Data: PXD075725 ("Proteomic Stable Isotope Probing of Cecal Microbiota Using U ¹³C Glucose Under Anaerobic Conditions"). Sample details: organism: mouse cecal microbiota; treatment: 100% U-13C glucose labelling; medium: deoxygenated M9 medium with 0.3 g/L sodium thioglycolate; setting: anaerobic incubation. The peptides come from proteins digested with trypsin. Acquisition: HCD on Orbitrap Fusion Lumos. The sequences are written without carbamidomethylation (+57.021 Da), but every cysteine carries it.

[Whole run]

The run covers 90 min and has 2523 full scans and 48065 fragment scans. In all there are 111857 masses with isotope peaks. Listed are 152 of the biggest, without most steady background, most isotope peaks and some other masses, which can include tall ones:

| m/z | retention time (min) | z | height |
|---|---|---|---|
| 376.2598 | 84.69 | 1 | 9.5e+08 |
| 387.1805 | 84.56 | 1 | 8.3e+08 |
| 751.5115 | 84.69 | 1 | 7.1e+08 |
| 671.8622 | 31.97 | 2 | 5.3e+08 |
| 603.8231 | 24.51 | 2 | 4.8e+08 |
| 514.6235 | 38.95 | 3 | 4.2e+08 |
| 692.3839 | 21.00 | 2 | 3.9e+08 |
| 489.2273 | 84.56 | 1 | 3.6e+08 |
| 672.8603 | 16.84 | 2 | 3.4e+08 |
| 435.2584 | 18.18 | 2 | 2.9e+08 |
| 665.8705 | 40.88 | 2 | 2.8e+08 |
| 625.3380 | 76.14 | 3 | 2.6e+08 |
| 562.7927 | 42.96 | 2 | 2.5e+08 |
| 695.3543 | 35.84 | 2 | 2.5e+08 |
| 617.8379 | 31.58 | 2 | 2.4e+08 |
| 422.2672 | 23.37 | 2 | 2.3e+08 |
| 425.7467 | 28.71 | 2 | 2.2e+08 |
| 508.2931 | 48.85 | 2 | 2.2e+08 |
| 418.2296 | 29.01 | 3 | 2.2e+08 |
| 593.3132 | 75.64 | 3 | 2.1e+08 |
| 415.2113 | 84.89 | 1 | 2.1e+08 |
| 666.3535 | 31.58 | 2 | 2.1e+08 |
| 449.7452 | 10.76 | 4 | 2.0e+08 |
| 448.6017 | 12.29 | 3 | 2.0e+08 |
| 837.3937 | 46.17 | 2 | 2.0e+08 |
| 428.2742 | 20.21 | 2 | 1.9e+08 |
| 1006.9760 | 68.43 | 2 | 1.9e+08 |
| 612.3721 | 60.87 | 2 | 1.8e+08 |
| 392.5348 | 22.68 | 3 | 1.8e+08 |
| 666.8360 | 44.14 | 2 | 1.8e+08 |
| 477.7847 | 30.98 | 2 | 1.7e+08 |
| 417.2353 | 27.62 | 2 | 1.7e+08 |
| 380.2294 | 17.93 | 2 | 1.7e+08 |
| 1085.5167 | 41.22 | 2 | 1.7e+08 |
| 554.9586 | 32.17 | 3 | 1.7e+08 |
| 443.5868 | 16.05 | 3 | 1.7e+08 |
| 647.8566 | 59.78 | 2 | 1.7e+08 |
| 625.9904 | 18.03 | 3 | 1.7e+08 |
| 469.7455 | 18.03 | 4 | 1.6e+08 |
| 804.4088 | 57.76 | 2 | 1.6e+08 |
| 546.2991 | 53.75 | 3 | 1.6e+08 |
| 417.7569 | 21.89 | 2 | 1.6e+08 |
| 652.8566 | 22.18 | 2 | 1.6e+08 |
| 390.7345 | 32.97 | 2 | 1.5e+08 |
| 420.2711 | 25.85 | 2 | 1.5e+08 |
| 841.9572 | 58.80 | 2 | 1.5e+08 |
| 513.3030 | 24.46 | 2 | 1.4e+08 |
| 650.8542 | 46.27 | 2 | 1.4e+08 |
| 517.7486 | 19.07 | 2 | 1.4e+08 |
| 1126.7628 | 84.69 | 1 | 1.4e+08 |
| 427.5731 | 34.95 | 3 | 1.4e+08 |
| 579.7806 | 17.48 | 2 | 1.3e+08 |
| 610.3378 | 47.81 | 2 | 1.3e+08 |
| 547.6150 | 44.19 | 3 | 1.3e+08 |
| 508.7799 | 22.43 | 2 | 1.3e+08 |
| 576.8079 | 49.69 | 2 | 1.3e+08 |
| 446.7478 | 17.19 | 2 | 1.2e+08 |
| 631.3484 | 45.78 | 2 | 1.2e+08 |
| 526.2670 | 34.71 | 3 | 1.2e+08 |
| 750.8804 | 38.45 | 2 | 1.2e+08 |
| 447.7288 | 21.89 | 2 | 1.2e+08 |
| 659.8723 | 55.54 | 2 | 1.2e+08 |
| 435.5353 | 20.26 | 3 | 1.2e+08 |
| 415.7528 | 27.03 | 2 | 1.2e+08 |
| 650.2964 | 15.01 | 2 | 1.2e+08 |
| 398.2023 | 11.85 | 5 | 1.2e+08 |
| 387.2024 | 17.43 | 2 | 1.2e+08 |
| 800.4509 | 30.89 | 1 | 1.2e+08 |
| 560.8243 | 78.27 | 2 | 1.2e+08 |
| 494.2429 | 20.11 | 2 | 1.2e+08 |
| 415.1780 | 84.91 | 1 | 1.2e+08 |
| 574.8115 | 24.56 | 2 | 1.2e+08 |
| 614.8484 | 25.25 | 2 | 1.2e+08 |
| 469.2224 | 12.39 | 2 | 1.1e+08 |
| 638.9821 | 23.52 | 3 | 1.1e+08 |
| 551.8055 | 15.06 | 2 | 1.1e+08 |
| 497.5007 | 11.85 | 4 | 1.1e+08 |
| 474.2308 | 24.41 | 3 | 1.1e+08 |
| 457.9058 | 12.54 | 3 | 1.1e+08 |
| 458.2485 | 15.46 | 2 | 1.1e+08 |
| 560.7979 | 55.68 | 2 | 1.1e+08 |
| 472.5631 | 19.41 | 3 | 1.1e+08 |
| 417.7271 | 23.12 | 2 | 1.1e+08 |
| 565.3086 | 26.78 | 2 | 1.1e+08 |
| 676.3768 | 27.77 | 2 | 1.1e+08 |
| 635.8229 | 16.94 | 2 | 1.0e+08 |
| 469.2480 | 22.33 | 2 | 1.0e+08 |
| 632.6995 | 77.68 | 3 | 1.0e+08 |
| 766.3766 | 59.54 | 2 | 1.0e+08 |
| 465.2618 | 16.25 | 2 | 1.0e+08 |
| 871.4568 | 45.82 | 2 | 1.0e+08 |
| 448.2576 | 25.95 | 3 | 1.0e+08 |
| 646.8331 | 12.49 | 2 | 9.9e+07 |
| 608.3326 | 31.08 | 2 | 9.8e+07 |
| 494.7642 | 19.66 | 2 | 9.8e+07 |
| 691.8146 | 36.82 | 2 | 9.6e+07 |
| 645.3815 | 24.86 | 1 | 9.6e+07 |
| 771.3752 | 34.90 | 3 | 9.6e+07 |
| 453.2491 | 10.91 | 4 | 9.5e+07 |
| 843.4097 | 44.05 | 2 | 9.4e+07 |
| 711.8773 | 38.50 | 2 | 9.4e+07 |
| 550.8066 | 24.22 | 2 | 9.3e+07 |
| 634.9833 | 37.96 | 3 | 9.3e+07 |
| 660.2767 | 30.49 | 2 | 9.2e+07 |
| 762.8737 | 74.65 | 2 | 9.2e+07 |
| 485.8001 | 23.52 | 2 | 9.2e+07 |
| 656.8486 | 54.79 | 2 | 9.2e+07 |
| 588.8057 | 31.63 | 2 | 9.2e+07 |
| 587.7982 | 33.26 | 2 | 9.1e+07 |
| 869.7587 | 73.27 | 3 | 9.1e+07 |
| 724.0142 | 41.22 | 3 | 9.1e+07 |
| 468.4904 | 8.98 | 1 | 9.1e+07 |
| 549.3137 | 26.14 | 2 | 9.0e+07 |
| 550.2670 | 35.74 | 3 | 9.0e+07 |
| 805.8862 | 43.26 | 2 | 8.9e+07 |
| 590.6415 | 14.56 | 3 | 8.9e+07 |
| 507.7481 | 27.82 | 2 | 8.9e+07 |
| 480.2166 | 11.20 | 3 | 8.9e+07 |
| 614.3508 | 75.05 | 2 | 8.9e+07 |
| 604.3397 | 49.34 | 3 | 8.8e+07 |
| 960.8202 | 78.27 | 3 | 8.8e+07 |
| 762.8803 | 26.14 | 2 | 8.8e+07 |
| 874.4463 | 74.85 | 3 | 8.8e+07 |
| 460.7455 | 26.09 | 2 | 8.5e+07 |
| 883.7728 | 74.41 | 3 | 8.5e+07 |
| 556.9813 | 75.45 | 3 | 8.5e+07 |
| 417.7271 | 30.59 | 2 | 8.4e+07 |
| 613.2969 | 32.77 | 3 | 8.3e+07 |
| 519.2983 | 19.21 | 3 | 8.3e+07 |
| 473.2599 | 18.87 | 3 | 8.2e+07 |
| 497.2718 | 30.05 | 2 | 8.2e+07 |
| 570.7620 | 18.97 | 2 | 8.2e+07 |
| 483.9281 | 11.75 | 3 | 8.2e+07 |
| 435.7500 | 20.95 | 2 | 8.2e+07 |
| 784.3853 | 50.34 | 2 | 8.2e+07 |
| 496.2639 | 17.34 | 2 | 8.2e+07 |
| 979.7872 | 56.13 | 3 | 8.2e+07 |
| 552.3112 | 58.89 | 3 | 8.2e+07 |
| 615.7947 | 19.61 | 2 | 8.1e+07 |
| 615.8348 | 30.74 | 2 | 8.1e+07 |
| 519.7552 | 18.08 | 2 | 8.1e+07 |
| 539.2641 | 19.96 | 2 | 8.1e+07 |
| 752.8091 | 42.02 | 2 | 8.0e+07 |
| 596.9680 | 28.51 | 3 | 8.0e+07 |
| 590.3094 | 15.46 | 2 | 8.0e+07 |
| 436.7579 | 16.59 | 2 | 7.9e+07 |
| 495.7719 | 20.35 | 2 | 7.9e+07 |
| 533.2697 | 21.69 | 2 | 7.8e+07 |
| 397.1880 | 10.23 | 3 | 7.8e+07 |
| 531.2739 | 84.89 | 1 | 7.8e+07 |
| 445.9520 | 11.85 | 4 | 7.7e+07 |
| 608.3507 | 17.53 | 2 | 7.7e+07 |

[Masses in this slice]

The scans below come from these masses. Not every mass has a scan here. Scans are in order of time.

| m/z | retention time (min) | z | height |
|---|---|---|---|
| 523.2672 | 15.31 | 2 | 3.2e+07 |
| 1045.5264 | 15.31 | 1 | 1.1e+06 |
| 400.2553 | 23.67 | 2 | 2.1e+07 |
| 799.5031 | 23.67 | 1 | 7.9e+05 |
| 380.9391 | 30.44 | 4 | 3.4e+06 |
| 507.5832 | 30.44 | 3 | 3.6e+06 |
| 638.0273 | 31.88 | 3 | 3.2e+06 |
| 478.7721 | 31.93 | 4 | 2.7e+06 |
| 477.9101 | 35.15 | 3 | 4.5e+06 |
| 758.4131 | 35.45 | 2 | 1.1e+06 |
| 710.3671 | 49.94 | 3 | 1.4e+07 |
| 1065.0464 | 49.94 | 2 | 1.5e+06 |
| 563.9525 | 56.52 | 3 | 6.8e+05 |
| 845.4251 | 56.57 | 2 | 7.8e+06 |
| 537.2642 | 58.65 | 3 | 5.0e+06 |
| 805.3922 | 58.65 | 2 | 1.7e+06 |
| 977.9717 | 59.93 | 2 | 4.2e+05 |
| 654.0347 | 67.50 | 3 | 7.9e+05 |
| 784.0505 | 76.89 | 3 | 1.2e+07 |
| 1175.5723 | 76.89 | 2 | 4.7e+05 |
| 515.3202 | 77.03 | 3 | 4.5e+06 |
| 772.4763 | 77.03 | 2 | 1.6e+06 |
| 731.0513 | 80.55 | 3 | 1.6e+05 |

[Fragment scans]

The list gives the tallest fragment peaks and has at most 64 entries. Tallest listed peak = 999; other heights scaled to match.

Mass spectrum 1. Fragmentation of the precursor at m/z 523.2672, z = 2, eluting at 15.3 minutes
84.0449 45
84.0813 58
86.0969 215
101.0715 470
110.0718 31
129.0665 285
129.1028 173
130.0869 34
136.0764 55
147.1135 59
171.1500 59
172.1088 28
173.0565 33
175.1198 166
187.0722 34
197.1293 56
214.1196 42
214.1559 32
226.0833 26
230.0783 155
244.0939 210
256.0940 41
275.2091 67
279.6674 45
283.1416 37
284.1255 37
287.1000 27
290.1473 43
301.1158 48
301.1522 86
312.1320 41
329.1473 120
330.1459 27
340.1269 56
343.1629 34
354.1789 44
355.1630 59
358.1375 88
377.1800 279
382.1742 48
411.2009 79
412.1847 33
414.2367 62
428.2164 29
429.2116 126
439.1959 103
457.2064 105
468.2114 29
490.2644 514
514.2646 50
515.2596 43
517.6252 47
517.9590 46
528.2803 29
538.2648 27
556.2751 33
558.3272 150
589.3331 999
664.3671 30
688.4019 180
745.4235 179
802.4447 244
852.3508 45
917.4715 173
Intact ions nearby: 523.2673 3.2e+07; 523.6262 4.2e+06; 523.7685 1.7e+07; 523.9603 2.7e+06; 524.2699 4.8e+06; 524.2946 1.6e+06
Possible peptides:
#1 GADGGVVLSDR [0.99]
Peak assignments: 175.12 (y1), 290.15 (y2), 377.18 (y3), 490.26 (y4), 589.33 (y5), 688.40 (y6), 745.42 (y7), 802.44 (y8), 917.47 (y9), 129.07 (b2), 244.09 (b3), 301.12 (b4), 358.14 (b5), 457.21 (b6), 556.28 (b7), 226.08 (b3-H2O), 340.13 (b5-H2O), 439.20 (b6-H2O), 538.26 (b7-H2O), 101.07 (a2), 429.21 (a6), 528.28 (a7), 514.26 (parent-H2O²⁺), 173.06 (int(DG)), 187.07 (int(AD)), 214.12 (int(GGV)), 230.08 (int(DGG)), 329.15 (int(DGGV)), 86.10 (immonium L/I)

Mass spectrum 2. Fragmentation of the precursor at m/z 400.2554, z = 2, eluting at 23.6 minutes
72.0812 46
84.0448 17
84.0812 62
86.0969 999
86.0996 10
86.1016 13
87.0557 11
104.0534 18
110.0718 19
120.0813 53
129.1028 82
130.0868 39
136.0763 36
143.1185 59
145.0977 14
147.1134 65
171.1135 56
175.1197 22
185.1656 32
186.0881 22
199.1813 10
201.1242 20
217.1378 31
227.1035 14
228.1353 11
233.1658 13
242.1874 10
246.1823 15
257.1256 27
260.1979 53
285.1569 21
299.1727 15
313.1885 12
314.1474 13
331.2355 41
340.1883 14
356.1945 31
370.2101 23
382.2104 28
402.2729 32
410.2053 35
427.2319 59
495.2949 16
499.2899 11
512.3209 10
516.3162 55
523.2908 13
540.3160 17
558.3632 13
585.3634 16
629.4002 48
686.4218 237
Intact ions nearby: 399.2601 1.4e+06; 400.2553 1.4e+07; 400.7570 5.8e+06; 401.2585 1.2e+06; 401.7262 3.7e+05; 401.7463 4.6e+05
Possible peptides:
#1 IGLNAALK [0.99]
Peak assignments: 147.11 (y1), 260.20 (y2), 331.24 (y3), 402.27 (y4), 516.32 (y5), 629.40 (y6), 686.42 (y7), 171.11 (b2), 540.32 (b6), 129.10 (y1-H2O), 130.09 (y1-NH3), 242.19 (y2-H2O), 499.29 (y5-NH3), 523.29 (b6-NH3), 143.12 (a2), 512.32 (a6), 186.09 (int(NA)), 228.14 (int(LN)), 257.13 (int(NAA)), 285.16 (int(GLN)), 299.17 (int(LNA)), 356.19 (int(GLNA)), 370.21 (int(LNAA)), 84.08 (immonium K-NH3), 86.10 (immonium L/I), 87.06 (immonium N)

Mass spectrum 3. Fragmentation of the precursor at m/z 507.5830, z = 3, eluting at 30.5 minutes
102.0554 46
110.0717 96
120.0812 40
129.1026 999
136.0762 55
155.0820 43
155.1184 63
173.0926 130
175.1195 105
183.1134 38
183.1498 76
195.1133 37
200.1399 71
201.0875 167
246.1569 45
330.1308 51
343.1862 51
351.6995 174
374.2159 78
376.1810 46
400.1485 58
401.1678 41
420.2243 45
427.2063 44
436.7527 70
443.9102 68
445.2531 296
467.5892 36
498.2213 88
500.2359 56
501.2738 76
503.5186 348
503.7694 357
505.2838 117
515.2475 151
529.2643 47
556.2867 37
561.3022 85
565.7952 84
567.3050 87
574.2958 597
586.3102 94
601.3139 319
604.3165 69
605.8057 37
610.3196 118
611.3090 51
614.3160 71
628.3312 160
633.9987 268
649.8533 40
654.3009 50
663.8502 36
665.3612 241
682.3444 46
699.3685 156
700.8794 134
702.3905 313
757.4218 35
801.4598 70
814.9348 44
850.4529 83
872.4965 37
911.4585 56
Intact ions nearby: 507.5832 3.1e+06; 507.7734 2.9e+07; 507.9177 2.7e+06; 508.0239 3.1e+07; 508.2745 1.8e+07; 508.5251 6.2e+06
Possible peptides:
#1 MMHPILEELHDR [0.90]
Peak assignments: 175.12 (y1), 427.21 (y3), 911.46 (y7), 561.30 (y9²⁺), 420.22 (y10³⁺), 400.15 (b3), 503.77 (y8-H2O²⁺), 102.06 (immonium E), 110.07 (immonium H)

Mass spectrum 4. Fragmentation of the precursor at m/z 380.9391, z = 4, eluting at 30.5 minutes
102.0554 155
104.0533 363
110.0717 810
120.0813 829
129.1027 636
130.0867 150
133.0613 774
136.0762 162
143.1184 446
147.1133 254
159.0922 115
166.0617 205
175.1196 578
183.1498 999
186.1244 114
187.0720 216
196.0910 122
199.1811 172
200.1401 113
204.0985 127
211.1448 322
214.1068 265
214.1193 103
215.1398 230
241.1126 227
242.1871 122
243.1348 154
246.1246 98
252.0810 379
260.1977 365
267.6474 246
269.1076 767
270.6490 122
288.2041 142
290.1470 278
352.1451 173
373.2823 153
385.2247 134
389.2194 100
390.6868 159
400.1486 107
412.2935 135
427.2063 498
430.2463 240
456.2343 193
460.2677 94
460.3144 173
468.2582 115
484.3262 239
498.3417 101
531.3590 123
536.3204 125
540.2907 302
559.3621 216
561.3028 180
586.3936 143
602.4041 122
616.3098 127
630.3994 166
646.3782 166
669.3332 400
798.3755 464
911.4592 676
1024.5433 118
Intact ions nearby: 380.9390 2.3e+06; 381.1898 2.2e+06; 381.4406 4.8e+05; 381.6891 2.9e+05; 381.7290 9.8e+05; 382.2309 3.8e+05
The same neutral mass as scan 3, at another charge and at about the same time. Recurring here: that scan's b3, y1, y3, y7 and y9²⁺.
Possible peptides:
#1 MMHPILEELHDR [0.98]
Peak assignments: 175.12 (y1), 290.15 (y2), 427.21 (y3), 214.11 (y3²⁺), 540.29 (y4), 270.65 (y4²⁺), 669.33 (y5), 798.38 (y6), 911.46 (y7), 456.23 (y7²⁺), 1024.54 (y8), 561.30 (y9²⁺), 400.15 (b3), 616.31 (b10²⁺), 390.69 (y6-H2O²⁺), 102.06 (immonium E), 104.05 (immonium M), 110.07 (immonium H)

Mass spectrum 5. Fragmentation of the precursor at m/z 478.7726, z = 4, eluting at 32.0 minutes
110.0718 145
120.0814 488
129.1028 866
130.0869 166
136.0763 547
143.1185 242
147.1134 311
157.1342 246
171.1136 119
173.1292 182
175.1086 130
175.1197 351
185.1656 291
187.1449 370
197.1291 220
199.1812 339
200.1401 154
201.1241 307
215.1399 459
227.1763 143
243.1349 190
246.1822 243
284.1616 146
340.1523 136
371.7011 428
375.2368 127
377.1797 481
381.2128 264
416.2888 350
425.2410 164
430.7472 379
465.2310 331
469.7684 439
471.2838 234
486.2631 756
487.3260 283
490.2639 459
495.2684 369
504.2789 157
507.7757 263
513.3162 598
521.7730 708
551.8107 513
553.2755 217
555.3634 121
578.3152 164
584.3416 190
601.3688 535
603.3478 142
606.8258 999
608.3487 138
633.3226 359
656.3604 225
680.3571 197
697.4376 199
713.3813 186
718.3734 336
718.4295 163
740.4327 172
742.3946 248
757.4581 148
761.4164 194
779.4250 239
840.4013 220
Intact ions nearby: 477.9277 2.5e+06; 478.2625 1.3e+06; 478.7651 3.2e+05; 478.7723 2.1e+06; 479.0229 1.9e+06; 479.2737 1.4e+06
Possible peptides:
#1 KPGMTREELIGVNAGIVK [0.99]
Peak assignments: 147.11 (y1), 246.18 (y2), 416.29 (y4), 487.33 (y5), 601.37 (y6), 757.46 (y8), 465.23 (b8²⁺), 521.77 (b9²⁺), 578.32 (b10²⁺), 606.83 (b11²⁺), 656.36 (b12²⁺), 713.38 (b13²⁺), 129.10 (y1-H2O), 130.09 (y1-NH3), 584.34 (y6-NH3), 740.43 (y8-NH3)
Probably co-isolated: ESLLEVKEESIR, charge 3, m/z 477.93; its peaks: 175.12 (y1), 375.24 (y3), 504.28 (y4), 633.32 (y5), 761.42 (y6)

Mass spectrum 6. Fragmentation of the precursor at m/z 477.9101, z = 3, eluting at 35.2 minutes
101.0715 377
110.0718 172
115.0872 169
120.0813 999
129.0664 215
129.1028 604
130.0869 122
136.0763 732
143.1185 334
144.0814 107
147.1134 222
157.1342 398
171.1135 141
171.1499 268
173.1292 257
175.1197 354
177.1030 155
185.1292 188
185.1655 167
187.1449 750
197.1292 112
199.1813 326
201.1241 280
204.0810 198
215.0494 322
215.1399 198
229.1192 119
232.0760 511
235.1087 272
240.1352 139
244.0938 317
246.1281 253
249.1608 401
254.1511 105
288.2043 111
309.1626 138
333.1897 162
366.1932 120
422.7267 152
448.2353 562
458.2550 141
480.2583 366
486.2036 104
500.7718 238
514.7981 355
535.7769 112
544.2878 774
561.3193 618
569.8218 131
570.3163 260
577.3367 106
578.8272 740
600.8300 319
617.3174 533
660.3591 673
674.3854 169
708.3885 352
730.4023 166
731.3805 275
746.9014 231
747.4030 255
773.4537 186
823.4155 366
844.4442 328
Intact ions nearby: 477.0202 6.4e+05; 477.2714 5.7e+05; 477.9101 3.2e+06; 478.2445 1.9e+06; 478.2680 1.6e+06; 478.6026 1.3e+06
Possible peptides:
#1 ACLSGVNLHFTGR [0.99]
Peak assignments: 175.12 (y1), 333.19 (y3), 480.26 (y4), 617.32 (y5), 309.16 (y5²⁺), 730.40 (y6), 844.44 (y7), 422.73 (y7²⁺), 500.77 (y9²⁺), 544.29 (y10²⁺), 600.83 (y11²⁺), 232.08 (b2), 535.78 (y10-NH3²⁺), 204.08 (a2), 110.07 (immonium H), 120.08 (immonium F)

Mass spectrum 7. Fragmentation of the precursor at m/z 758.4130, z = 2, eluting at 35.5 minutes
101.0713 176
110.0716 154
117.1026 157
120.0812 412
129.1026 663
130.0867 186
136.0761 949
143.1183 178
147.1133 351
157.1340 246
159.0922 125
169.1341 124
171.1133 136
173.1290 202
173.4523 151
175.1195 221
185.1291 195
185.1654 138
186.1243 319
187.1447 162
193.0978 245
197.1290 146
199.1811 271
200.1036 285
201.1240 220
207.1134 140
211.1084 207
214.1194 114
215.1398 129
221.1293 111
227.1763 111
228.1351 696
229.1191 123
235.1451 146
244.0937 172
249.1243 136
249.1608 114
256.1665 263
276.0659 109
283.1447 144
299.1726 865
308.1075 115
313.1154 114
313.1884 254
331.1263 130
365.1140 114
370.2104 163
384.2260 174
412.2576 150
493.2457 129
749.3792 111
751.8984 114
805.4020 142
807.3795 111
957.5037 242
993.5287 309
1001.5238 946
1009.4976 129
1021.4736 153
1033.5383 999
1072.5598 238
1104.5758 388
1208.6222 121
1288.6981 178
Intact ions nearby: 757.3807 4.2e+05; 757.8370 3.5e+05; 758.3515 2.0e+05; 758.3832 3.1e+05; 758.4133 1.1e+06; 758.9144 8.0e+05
Possible peptides:
#1 VQALAPSATLAMSQK [0.90]
Peak assignments: 147.11 (y1), 493.25 (y4), 1033.54 (y10), 1104.58 (y11), 1288.70 (y13), 228.14 (b2), 299.17 (b3), 412.26 (b4), 129.10 (y1-H2O), 130.09 (y1-NH3), 211.11 (b2-NH3), 256.17 (int(ALA)), 313.19 (int(QAL)), 384.23 (int(QALA)), 101.07 (immonium Q)

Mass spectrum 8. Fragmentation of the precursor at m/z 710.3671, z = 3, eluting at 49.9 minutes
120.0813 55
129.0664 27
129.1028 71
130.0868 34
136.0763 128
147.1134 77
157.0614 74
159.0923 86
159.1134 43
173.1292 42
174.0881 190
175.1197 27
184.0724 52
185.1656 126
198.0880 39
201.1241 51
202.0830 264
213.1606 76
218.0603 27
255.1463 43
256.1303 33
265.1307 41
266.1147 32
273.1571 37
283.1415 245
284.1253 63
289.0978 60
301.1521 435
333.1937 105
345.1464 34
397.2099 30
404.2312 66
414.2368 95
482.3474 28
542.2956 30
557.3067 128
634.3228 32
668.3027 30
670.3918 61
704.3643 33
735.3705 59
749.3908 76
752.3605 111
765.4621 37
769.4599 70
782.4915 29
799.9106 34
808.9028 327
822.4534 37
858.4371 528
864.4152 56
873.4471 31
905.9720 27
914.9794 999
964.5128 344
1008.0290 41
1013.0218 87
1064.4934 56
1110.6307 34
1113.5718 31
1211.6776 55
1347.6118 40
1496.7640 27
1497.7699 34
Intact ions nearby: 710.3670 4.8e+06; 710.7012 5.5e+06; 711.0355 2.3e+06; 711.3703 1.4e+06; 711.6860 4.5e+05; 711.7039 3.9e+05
Possible peptides:
#1 NSVLVLRPADAEETTEAWK [0.99]
Peak assignments: 147.11 (y1), 333.19 (y2), 404.23 (y3), 634.32 (y5), 735.37 (y6), 864.42 (y7), 1064.49 (y9), 1347.61 (y12), 752.36 (y13²⁺), 808.90 (y14²⁺), 858.44 (y15²⁺), 914.98 (y16²⁺), 964.51 (y17²⁺), 1008.03 (y18²⁺), 202.08 (b2), 301.15 (b3), 414.24 (b4), 782.49 (b7), 129.10 (y1-H2O), 130.09 (y1-NH3), 905.97 (y16-H2O²⁺), 184.07 (b2-H2O), 283.14 (b3-H2O), 284.13 (b3-NH3), 397.21 (b4-NH3), 765.46 (b7-NH3), 174.09 (a2), 273.16 (a3), 704.36 (parent-H2O³⁺), 185.17 (int(VL-CO)), 213.16 (int(VL)), 482.35 (int(LVLR)), 159.09 (immonium W)

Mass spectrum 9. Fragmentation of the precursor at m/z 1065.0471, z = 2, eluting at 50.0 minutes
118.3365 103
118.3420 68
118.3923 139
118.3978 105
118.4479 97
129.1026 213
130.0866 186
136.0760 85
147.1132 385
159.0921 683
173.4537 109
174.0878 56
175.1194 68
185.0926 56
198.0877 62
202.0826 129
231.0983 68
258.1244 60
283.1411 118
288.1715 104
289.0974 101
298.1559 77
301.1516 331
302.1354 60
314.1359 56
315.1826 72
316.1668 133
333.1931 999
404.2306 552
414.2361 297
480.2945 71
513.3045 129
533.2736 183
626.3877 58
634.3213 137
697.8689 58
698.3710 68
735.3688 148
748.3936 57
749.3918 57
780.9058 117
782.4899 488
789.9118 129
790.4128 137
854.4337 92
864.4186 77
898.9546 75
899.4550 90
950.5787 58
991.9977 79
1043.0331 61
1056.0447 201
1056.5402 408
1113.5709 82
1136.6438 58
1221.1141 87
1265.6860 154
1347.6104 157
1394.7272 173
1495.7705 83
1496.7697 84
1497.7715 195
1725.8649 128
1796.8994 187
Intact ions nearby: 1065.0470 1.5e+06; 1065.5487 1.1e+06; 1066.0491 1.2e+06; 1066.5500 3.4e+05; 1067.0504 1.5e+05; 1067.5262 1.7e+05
The same neutral mass as scan 8, in a different charge state and at about the same time. Recurring here: that scan's b7, y1, y2, y3, y5, y6, y7 and y12.
Possible peptides:
#1 NSVLVLRPADAEETTEAWK [0.99]
Peak assignments: 147.11 (y1), 333.19 (y2), 404.23 (y3), 533.27 (y4), 634.32 (y5), 735.37 (y6), 864.42 (y7), 1347.61 (y12), 202.08 (b2), 301.15 (b3), 414.24 (b4), 513.30 (b5), 626.39 (b6), 782.49 (b7), 950.58 (b9), 1136.64 (b11), 1265.69 (b12), 1394.73 (b13), 697.87 (b13²⁺), 1495.77 (b14), 748.39 (b14²⁺), 1725.86 (b16), 1796.90 (b17), 898.95 (b17²⁺), 992.00 (b18²⁺), 129.10 (y1-H2O), 130.09 (y1-NH3), 315.18 (y2-H2O), 316.17 (y2-NH3), 283.14 (b3-H2O), 789.91 (b15-H2O²⁺), 854.43 (b16-H2O²⁺), 174.09 (a2), 1056.04 (parent-H2O²⁺), 1056.54 (parent-NH3²⁺), 231.10 (int(ET)), 258.12 (int(AW)), 302.14 (int(TEA)), 159.09 (immonium W), 698.37 (b13²⁺ 13C), 790.41 (b15-H2O²⁺ 13C), 899.46 (b17²⁺ 13C), 1496.77 (b14 13C)

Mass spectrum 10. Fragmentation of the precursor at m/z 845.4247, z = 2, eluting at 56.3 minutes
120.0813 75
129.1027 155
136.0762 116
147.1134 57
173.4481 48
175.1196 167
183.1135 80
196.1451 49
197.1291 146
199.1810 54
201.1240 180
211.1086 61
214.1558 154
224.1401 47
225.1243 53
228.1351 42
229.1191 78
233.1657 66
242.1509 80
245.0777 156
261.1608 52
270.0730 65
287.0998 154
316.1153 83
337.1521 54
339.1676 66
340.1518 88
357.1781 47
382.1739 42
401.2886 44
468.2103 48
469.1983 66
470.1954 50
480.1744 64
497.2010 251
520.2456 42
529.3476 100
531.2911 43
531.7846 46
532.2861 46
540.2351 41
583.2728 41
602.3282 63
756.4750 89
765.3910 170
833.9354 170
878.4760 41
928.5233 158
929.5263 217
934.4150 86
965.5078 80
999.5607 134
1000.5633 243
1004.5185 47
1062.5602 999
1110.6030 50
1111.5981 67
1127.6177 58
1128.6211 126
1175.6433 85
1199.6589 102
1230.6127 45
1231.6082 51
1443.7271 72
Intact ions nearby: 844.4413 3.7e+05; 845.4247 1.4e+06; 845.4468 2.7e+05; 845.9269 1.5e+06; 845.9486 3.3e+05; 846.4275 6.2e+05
Possible peptides:
#1 EVGNDLPSIYANIER [0.99]
Peak assignments: 175.12 (y1), 531.29 (y4), 602.33 (y5), 765.39 (y6), 878.48 (y7), 965.51 (y8), 1062.56 (y9), 531.78 (y9²⁺), 1175.64 (y10), 229.12 (b2), 1443.73 (y13-H2O), 211.11 (b2-H2O), 382.17 (b4-H2O), 497.20 (b5-H2O), 201.12 (a2), 287.10 (int(GND)), 339.17 (int(NIE-H2O)), 357.18 (int(NIE)), 136.08 (immonium Y), 532.29 (y9²⁺ 13C)

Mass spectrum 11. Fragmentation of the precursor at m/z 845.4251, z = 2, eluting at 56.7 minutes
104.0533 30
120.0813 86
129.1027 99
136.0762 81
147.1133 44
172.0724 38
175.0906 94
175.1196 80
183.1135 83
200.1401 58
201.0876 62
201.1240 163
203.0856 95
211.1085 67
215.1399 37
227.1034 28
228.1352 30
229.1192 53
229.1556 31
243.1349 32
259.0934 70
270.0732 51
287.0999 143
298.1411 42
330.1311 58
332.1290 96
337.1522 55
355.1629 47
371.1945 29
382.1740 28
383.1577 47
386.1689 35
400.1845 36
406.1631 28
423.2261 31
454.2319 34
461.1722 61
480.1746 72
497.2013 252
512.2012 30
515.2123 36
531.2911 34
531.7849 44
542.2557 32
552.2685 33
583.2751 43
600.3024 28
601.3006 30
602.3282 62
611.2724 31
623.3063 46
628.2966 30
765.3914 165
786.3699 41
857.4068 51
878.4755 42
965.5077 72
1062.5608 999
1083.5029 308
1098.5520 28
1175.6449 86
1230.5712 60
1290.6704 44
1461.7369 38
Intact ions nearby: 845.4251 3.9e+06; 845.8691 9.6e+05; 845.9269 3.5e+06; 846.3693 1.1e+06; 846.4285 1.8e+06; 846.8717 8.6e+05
The same precursor as scan 10 and at about the same time. Shared peaks include that scan's y4, y5, y6, y7, y8, y9, y9²⁺ and y10.
Possible peptides:
#1 EVGNDLPSIYANIER [0.99]
Peak assignments: 175.12 (y1), 531.29 (y4), 602.33 (y5), 765.39 (y6), 878.48 (y7), 965.51 (y8), 1062.56 (y9), 531.78 (y9²⁺), 1175.64 (y10), 1290.67 (y11), 1461.74 (y13), 229.12 (b2), 400.18 (b4), 515.21 (b5), 628.30 (b6), 211.11 (b2-H2O), 382.17 (b4-H2O), 383.16 (b4-NH3), 497.20 (b5-H2O), 611.27 (b6-NH3), 201.12 (a2), 600.30 (a6), 172.07 (int(GN)), 200.14 (int(NI-CO)), 215.14 (int(IE-CO)), 228.14 (int(NI)), 243.13 (int(IE)), 287.10 (int(GND)), 386.17 (int(VGND)), 136.08 (immonium Y)

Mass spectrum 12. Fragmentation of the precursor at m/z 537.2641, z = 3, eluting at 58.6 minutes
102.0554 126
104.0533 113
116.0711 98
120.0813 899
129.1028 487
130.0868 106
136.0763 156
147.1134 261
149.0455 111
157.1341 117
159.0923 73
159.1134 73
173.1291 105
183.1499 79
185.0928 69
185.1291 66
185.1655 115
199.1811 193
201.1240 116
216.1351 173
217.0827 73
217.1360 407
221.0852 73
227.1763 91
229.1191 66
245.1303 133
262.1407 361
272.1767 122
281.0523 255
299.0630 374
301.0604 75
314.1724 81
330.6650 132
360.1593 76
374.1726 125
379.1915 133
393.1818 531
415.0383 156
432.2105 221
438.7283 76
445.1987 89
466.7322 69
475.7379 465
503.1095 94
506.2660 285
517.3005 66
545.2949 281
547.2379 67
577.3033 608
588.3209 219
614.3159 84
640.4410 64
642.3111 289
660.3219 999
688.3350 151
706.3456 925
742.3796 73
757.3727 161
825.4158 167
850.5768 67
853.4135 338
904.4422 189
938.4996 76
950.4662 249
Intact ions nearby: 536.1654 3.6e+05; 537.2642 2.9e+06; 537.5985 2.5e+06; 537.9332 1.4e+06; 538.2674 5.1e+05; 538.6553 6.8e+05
Possible peptides:
#1 SKTDIDPFEAIMDK [0.99]
Peak assignments: 147.11 (y1), 262.14 (y2), 393.18 (y3), 506.27 (y4), 577.30 (y5), 706.35 (y6), 853.41 (y7), 950.47 (y8), 475.74 (y8²⁺), 216.14 (b2), 432.21 (b4), 545.29 (b5), 660.32 (b6), 330.67 (b6²⁺), 757.37 (b7), 379.19 (b7²⁺), 904.44 (b8), 129.10 (y1-H2O), 130.09 (y1-NH3), 688.34 (y6-H2O), 466.73 (y8-H2O²⁺), 642.31 (b6-H2O), 517.30 (a5), 157.13 (int(AI-CO)), 185.13 (int(AI)), 201.12 (int(DI-CO)), 217.08 (int(TD)), 217.14 (int(PF-CO)), 229.12 (int(DI)), 245.13 (int(PF)), 314.17 (int(EAI)), 360.16 (int(DPF)), 374.17 (int(PFE)), 102.06 (immonium E), 104.05 (immonium M), 120.08 (immonium F)

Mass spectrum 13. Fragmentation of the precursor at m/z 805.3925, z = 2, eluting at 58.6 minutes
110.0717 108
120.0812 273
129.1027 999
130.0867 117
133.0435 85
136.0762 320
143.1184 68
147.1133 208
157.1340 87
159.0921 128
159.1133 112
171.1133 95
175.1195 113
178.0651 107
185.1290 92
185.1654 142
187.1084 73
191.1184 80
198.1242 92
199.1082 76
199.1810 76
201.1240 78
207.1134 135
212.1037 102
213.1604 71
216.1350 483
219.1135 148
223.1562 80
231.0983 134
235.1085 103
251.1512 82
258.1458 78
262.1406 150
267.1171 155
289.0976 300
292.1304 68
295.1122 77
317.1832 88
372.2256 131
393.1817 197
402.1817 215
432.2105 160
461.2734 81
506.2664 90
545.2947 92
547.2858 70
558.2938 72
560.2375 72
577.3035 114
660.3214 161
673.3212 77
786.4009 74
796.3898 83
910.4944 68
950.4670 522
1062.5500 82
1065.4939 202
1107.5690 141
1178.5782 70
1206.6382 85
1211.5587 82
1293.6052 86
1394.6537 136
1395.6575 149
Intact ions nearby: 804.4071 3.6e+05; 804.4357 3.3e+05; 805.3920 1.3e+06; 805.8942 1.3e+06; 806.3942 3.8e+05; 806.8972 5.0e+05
Same neutral mass as scan 12, in a different charge state and at about the same time. Recurring here: scan 12's b5, b6, y1, y2, y3, y4, y5 and y8.
Possible peptides:
#1 SKTDIDPFEAIMDK [0.99]
Peak assignments: 147.11 (y1), 262.14 (y2), 393.18 (y3), 506.27 (y4), 577.30 (y5), 950.47 (y8), 1065.49 (y9), 1178.58 (y10), 1293.61 (y11), 1394.65 (y12), 216.14 (b2), 317.18 (b3), 432.21 (b4), 545.29 (b5), 660.32 (b6), 129.10 (y1-H2O), 130.09 (y1-NH3), 198.12 (b2-H2O), 199.11 (b2-NH3), 796.39 (parent-H2O²⁺), 558.29 (int(PFEAI)), 120.08 (immonium F), 1395.66 (y12 13C)
Probably co-isolated: CQLVGDDLFVTNVK, charge 2, m/z 804.41; its peaks: 289.10 (b2), 402.18 (b3), 461.27 (y4), 1107.57 (y10), 1206.64 (y11)

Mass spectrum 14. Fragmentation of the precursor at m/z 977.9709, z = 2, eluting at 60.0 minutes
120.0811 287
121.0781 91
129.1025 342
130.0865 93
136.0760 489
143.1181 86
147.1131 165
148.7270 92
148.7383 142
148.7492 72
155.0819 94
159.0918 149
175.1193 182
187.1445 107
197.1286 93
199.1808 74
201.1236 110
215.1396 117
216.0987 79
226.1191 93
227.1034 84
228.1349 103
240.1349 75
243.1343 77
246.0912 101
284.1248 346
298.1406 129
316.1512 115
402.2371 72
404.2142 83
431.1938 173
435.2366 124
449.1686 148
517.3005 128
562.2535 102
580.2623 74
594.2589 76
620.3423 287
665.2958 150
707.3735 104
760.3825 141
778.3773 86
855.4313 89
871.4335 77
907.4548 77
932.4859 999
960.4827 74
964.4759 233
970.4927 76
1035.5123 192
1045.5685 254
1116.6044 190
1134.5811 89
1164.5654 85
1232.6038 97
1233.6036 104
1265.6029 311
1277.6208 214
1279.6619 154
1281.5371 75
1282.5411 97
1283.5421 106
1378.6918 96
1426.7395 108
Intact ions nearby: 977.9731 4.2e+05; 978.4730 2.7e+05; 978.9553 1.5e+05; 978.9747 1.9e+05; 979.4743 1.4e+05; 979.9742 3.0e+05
Possible peptides:
#1 MNPGEFYALPQSPQTFK [0.99]
Peak assignments: 147.11 (y1), 620.34 (y5), 707.37 (y6), 932.49 (y8), 1045.57 (y9), 1116.60 (y10), 1279.66 (y11), 1426.74 (y12), 855.43 (y15²⁺), 246.09 (b2), 129.10 (y1-H2O), 130.09 (y1-NH3), 284.12 (int(PGE)), 431.19 (int(PGEF)), 594.26 (int(PGEFY)), 665.30 (int(PGEFYA)), 120.08 (immonium F), 136.08 (immonium Y)

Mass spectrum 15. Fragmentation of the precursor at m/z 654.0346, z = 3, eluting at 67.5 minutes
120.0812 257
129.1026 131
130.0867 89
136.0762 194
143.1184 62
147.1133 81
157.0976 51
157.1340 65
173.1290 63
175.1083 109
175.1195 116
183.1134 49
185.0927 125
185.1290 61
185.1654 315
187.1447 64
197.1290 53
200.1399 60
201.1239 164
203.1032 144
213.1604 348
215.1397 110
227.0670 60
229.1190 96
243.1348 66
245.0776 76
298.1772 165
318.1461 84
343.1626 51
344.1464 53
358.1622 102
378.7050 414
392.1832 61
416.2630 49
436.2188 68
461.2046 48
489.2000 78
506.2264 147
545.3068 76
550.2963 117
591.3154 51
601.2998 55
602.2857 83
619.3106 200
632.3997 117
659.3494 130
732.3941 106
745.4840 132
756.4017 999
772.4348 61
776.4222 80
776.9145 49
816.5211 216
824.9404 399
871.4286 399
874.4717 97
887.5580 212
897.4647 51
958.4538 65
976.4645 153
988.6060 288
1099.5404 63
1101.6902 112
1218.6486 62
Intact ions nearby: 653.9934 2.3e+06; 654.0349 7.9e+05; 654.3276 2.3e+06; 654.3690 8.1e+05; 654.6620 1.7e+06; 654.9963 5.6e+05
Possible peptides:
#1 LVVPGYIGSNAILDKWSK [0.85]
#2 another sequence or form [0.15]
Peak assignments: 147.11 (y1), 776.42 (y6), 1218.65 (y11), 824.94 (y15²⁺), 550.30 (y15³⁺), 874.47 (y16²⁺), 213.16 (b2), 129.10 (y1-H2O), 130.09 (y1-NH3), 185.17 (a2), 136.08 (immonium Y)

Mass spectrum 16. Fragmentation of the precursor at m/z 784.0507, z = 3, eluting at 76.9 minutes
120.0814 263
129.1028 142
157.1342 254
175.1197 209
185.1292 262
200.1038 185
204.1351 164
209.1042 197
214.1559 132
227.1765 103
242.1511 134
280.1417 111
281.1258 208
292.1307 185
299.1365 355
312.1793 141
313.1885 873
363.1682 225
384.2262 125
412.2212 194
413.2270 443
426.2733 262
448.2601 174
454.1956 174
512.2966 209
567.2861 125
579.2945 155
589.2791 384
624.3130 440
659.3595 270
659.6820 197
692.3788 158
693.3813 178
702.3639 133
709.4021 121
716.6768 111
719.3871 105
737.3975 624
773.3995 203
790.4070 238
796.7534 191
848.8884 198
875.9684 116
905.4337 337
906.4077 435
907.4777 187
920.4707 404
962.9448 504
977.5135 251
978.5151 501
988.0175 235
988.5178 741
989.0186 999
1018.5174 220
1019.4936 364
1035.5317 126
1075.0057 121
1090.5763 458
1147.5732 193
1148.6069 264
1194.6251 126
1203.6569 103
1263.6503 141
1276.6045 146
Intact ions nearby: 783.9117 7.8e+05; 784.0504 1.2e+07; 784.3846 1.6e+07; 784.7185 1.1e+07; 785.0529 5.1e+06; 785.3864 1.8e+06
Possible peptides:
#1 IAQLLDEGSFEELDMFVTHR [0.99]
Peak assignments: 175.12 (y1), 312.18 (y2), 413.23 (y3), 512.30 (y4), 659.36 (y5), 790.41 (y6), 905.43 (y7), 1018.52 (y8), 1276.60 (y10), 848.89 (y14²⁺), 906.41 (y15²⁺), 962.94 (y16²⁺), 1019.49 (y17²⁺), 185.13 (b2), 313.19 (b3), 426.27 (b4), 1075.01 (y18-NH3²⁺), 157.13 (a2), 120.08 (immonium F)
Probably co-isolated: SFGAIGIFAIPEMGR, charge 2, m/z 783.41; its peaks: 292.13 (b3), 363.17 (b4), 589.28 (y5), 702.36 (y6), 773.40 (y7), 920.47 (y8), 1090.58 (y10), 1203.66 (y11)

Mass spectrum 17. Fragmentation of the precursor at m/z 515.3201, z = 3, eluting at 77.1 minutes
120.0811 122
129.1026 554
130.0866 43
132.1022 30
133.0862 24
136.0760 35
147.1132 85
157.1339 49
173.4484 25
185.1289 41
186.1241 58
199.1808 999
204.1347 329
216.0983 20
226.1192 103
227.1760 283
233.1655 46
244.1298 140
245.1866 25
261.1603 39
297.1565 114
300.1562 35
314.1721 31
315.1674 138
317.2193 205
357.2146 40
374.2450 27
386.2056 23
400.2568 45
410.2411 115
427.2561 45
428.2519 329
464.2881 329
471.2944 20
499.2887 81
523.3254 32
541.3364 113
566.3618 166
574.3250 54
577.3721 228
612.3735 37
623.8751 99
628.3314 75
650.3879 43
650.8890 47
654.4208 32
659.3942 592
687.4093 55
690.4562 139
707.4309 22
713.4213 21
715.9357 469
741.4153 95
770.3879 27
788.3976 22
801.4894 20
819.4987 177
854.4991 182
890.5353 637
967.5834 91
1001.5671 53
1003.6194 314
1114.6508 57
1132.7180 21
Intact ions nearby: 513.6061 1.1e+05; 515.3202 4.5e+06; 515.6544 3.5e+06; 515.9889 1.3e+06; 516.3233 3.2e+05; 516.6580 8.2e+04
Possible peptides:
#1 ILADKIAEIIFLGK [0.99]
Peak assignments: 147.11 (y1), 204.13 (y2), 317.22 (y3), 464.29 (y4), 577.37 (y5), 690.46 (y6), 819.50 (y7), 890.54 (y8), 1003.62 (y9), 566.36 (y10²⁺), 623.88 (y11²⁺), 659.39 (y12²⁺), 715.94 (y13²⁺), 227.18 (b2), 541.34 (b5), 654.42 (b6), 854.50 (b8), 967.58 (b9), 129.10 (y1-H2O), 130.09 (y1-NH3), 186.12 (y2-H2O), 801.49 (y7-H2O), 650.39 (y12-H2O²⁺), 523.33 (b5-H2O), 199.18 (a2), 157.13 (int(LA-CO)), 185.13 (int(LA)), 233.17 (int(IF-CO)), 244.13 (int(DK)), 261.16 (int(IF)), 300.16 (int(LAD)), 314.17 (int(IAE)), 315.17 (int(ADK)), 357.21 (int(DKI)), 374.25 (int(IIF)), 427.26 (int(IAEI)), 428.25 (int(LADK)), 120.08 (immonium F), 650.89 (y12-H2O²⁺ 13C)

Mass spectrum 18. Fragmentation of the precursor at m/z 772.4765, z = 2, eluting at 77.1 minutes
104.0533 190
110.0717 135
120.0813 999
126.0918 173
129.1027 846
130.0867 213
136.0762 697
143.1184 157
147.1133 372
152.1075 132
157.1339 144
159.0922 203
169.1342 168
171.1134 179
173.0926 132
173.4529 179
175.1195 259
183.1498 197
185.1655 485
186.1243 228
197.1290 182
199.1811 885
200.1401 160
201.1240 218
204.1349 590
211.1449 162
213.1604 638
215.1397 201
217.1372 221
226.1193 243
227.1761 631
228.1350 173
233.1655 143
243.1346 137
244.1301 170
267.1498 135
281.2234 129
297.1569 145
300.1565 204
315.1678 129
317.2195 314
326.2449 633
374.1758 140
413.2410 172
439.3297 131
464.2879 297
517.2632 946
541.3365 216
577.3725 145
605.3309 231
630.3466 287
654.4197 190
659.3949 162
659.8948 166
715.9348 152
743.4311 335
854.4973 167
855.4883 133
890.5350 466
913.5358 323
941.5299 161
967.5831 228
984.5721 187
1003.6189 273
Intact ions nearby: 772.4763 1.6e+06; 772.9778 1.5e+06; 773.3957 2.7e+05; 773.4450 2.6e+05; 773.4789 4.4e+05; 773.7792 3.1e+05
The same neutral mass as scan 17, in a different charge state and at about the same time. The peaks in common include that scan's y2, y3, y4, y5, y8, y9, y12²⁺ and y13²⁺.
Possible peptides:
#1 ILADKIAEIIFLGK [0.99]
Peak assignments: 147.11 (y1), 204.13 (y2), 317.22 (y3), 464.29 (y4), 577.37 (y5), 890.54 (y8), 1003.62 (y9), 659.39 (y12²⁺), 715.93 (y13²⁺), 227.18 (b2), 413.24 (b4), 541.34 (b5), 654.42 (b6), 854.50 (b8), 967.58 (b9), 129.10 (y1-H2O), 130.09 (y1-NH3), 186.12 (y2-H2O), 199.18 (a2), 300.16 (int(LAD)), 315.17 (int(ADK)), 120.08 (immonium F), 659.89 (y12²⁺ 13C)

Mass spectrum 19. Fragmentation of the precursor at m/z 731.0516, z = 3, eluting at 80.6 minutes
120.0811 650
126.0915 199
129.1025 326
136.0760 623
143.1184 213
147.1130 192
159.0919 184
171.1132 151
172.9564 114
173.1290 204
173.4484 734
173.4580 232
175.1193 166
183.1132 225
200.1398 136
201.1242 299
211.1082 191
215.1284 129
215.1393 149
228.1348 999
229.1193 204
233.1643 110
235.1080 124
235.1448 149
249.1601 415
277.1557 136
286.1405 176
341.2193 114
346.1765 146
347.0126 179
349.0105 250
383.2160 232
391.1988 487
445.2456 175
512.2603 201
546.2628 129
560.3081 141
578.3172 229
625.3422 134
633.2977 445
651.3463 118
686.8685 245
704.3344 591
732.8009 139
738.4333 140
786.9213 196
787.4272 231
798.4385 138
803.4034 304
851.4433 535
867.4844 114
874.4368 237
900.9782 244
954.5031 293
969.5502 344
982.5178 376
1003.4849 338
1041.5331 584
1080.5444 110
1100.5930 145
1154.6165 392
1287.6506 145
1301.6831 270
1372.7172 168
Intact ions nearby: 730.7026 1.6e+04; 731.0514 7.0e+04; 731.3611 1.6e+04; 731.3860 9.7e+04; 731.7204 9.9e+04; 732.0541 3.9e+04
Possible peptides:
#1 LNYVESIAFISSELLEHAR [0.99]
Peak assignments: 175.12 (y1), 383.22 (y3), 512.26 (y4), 625.34 (y5), 738.43 (y6), 954.50 (y8), 1041.53 (y9), 1154.62 (y10), 1301.68 (y11), 651.35 (y11²⁺), 1372.72 (y12), 686.87 (y12²⁺), 786.92 (y14²⁺), 851.44 (y15²⁺), 900.98 (y16²⁺), 982.52 (y17²⁺), 228.13 (b2), 391.20 (b3), 211.11 (b2-NH3), 200.14 (a2), 173.13 (int(SI-CO)), 183.11 (int(SI-H2O)), 201.12 (int(SI)), 229.12 (int(VE)), 120.08 (immonium F), 136.08 (immonium Y), 787.43 (y14²⁺ 13C)

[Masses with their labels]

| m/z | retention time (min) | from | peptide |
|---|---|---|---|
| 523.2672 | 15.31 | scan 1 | GADGGVVLSDR |
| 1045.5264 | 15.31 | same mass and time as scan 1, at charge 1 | GADGGVVLSDR |
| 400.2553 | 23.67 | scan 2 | IGLNAALK |
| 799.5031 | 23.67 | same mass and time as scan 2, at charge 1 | IGLNAALK |
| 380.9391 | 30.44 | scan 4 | MMHPILEELHDR |
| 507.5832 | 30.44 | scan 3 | MMHPILEELHDR |
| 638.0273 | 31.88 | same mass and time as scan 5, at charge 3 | KPGMTREELIGVNAGIVK |
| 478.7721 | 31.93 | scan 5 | KPGMTREELIGVNAGIVK |
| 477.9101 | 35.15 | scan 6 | ACLSGVNLHFTGR |
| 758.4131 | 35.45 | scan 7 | VQALAPSATLAMSQK |
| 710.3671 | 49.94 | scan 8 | NSVLVLRPADAEETTEAWK |
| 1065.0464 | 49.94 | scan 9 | NSVLVLRPADAEETTEAWK |
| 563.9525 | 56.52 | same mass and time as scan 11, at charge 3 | EVGNDLPSIYANIER |
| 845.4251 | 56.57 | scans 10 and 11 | EVGNDLPSIYANIER |
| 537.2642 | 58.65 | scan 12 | SKTDIDPFEAIMDK |
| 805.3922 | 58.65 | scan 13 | SKTDIDPFEAIMDK |
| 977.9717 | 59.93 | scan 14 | MNPGEFYALPQSPQTFK |
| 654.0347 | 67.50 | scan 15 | LVVPGYIGSNAILDKWSK |
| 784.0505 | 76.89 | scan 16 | IAQLLDEGSFEELDMFVTHR |
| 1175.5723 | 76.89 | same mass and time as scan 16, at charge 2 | IAQLLDEGSFEELDMFVTHR |
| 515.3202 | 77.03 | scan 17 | ILADKIAEIIFLGK |
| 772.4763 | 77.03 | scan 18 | ILADKIAEIIFLGK |
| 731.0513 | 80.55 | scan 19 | LNYVESIAFISSELLEHAR |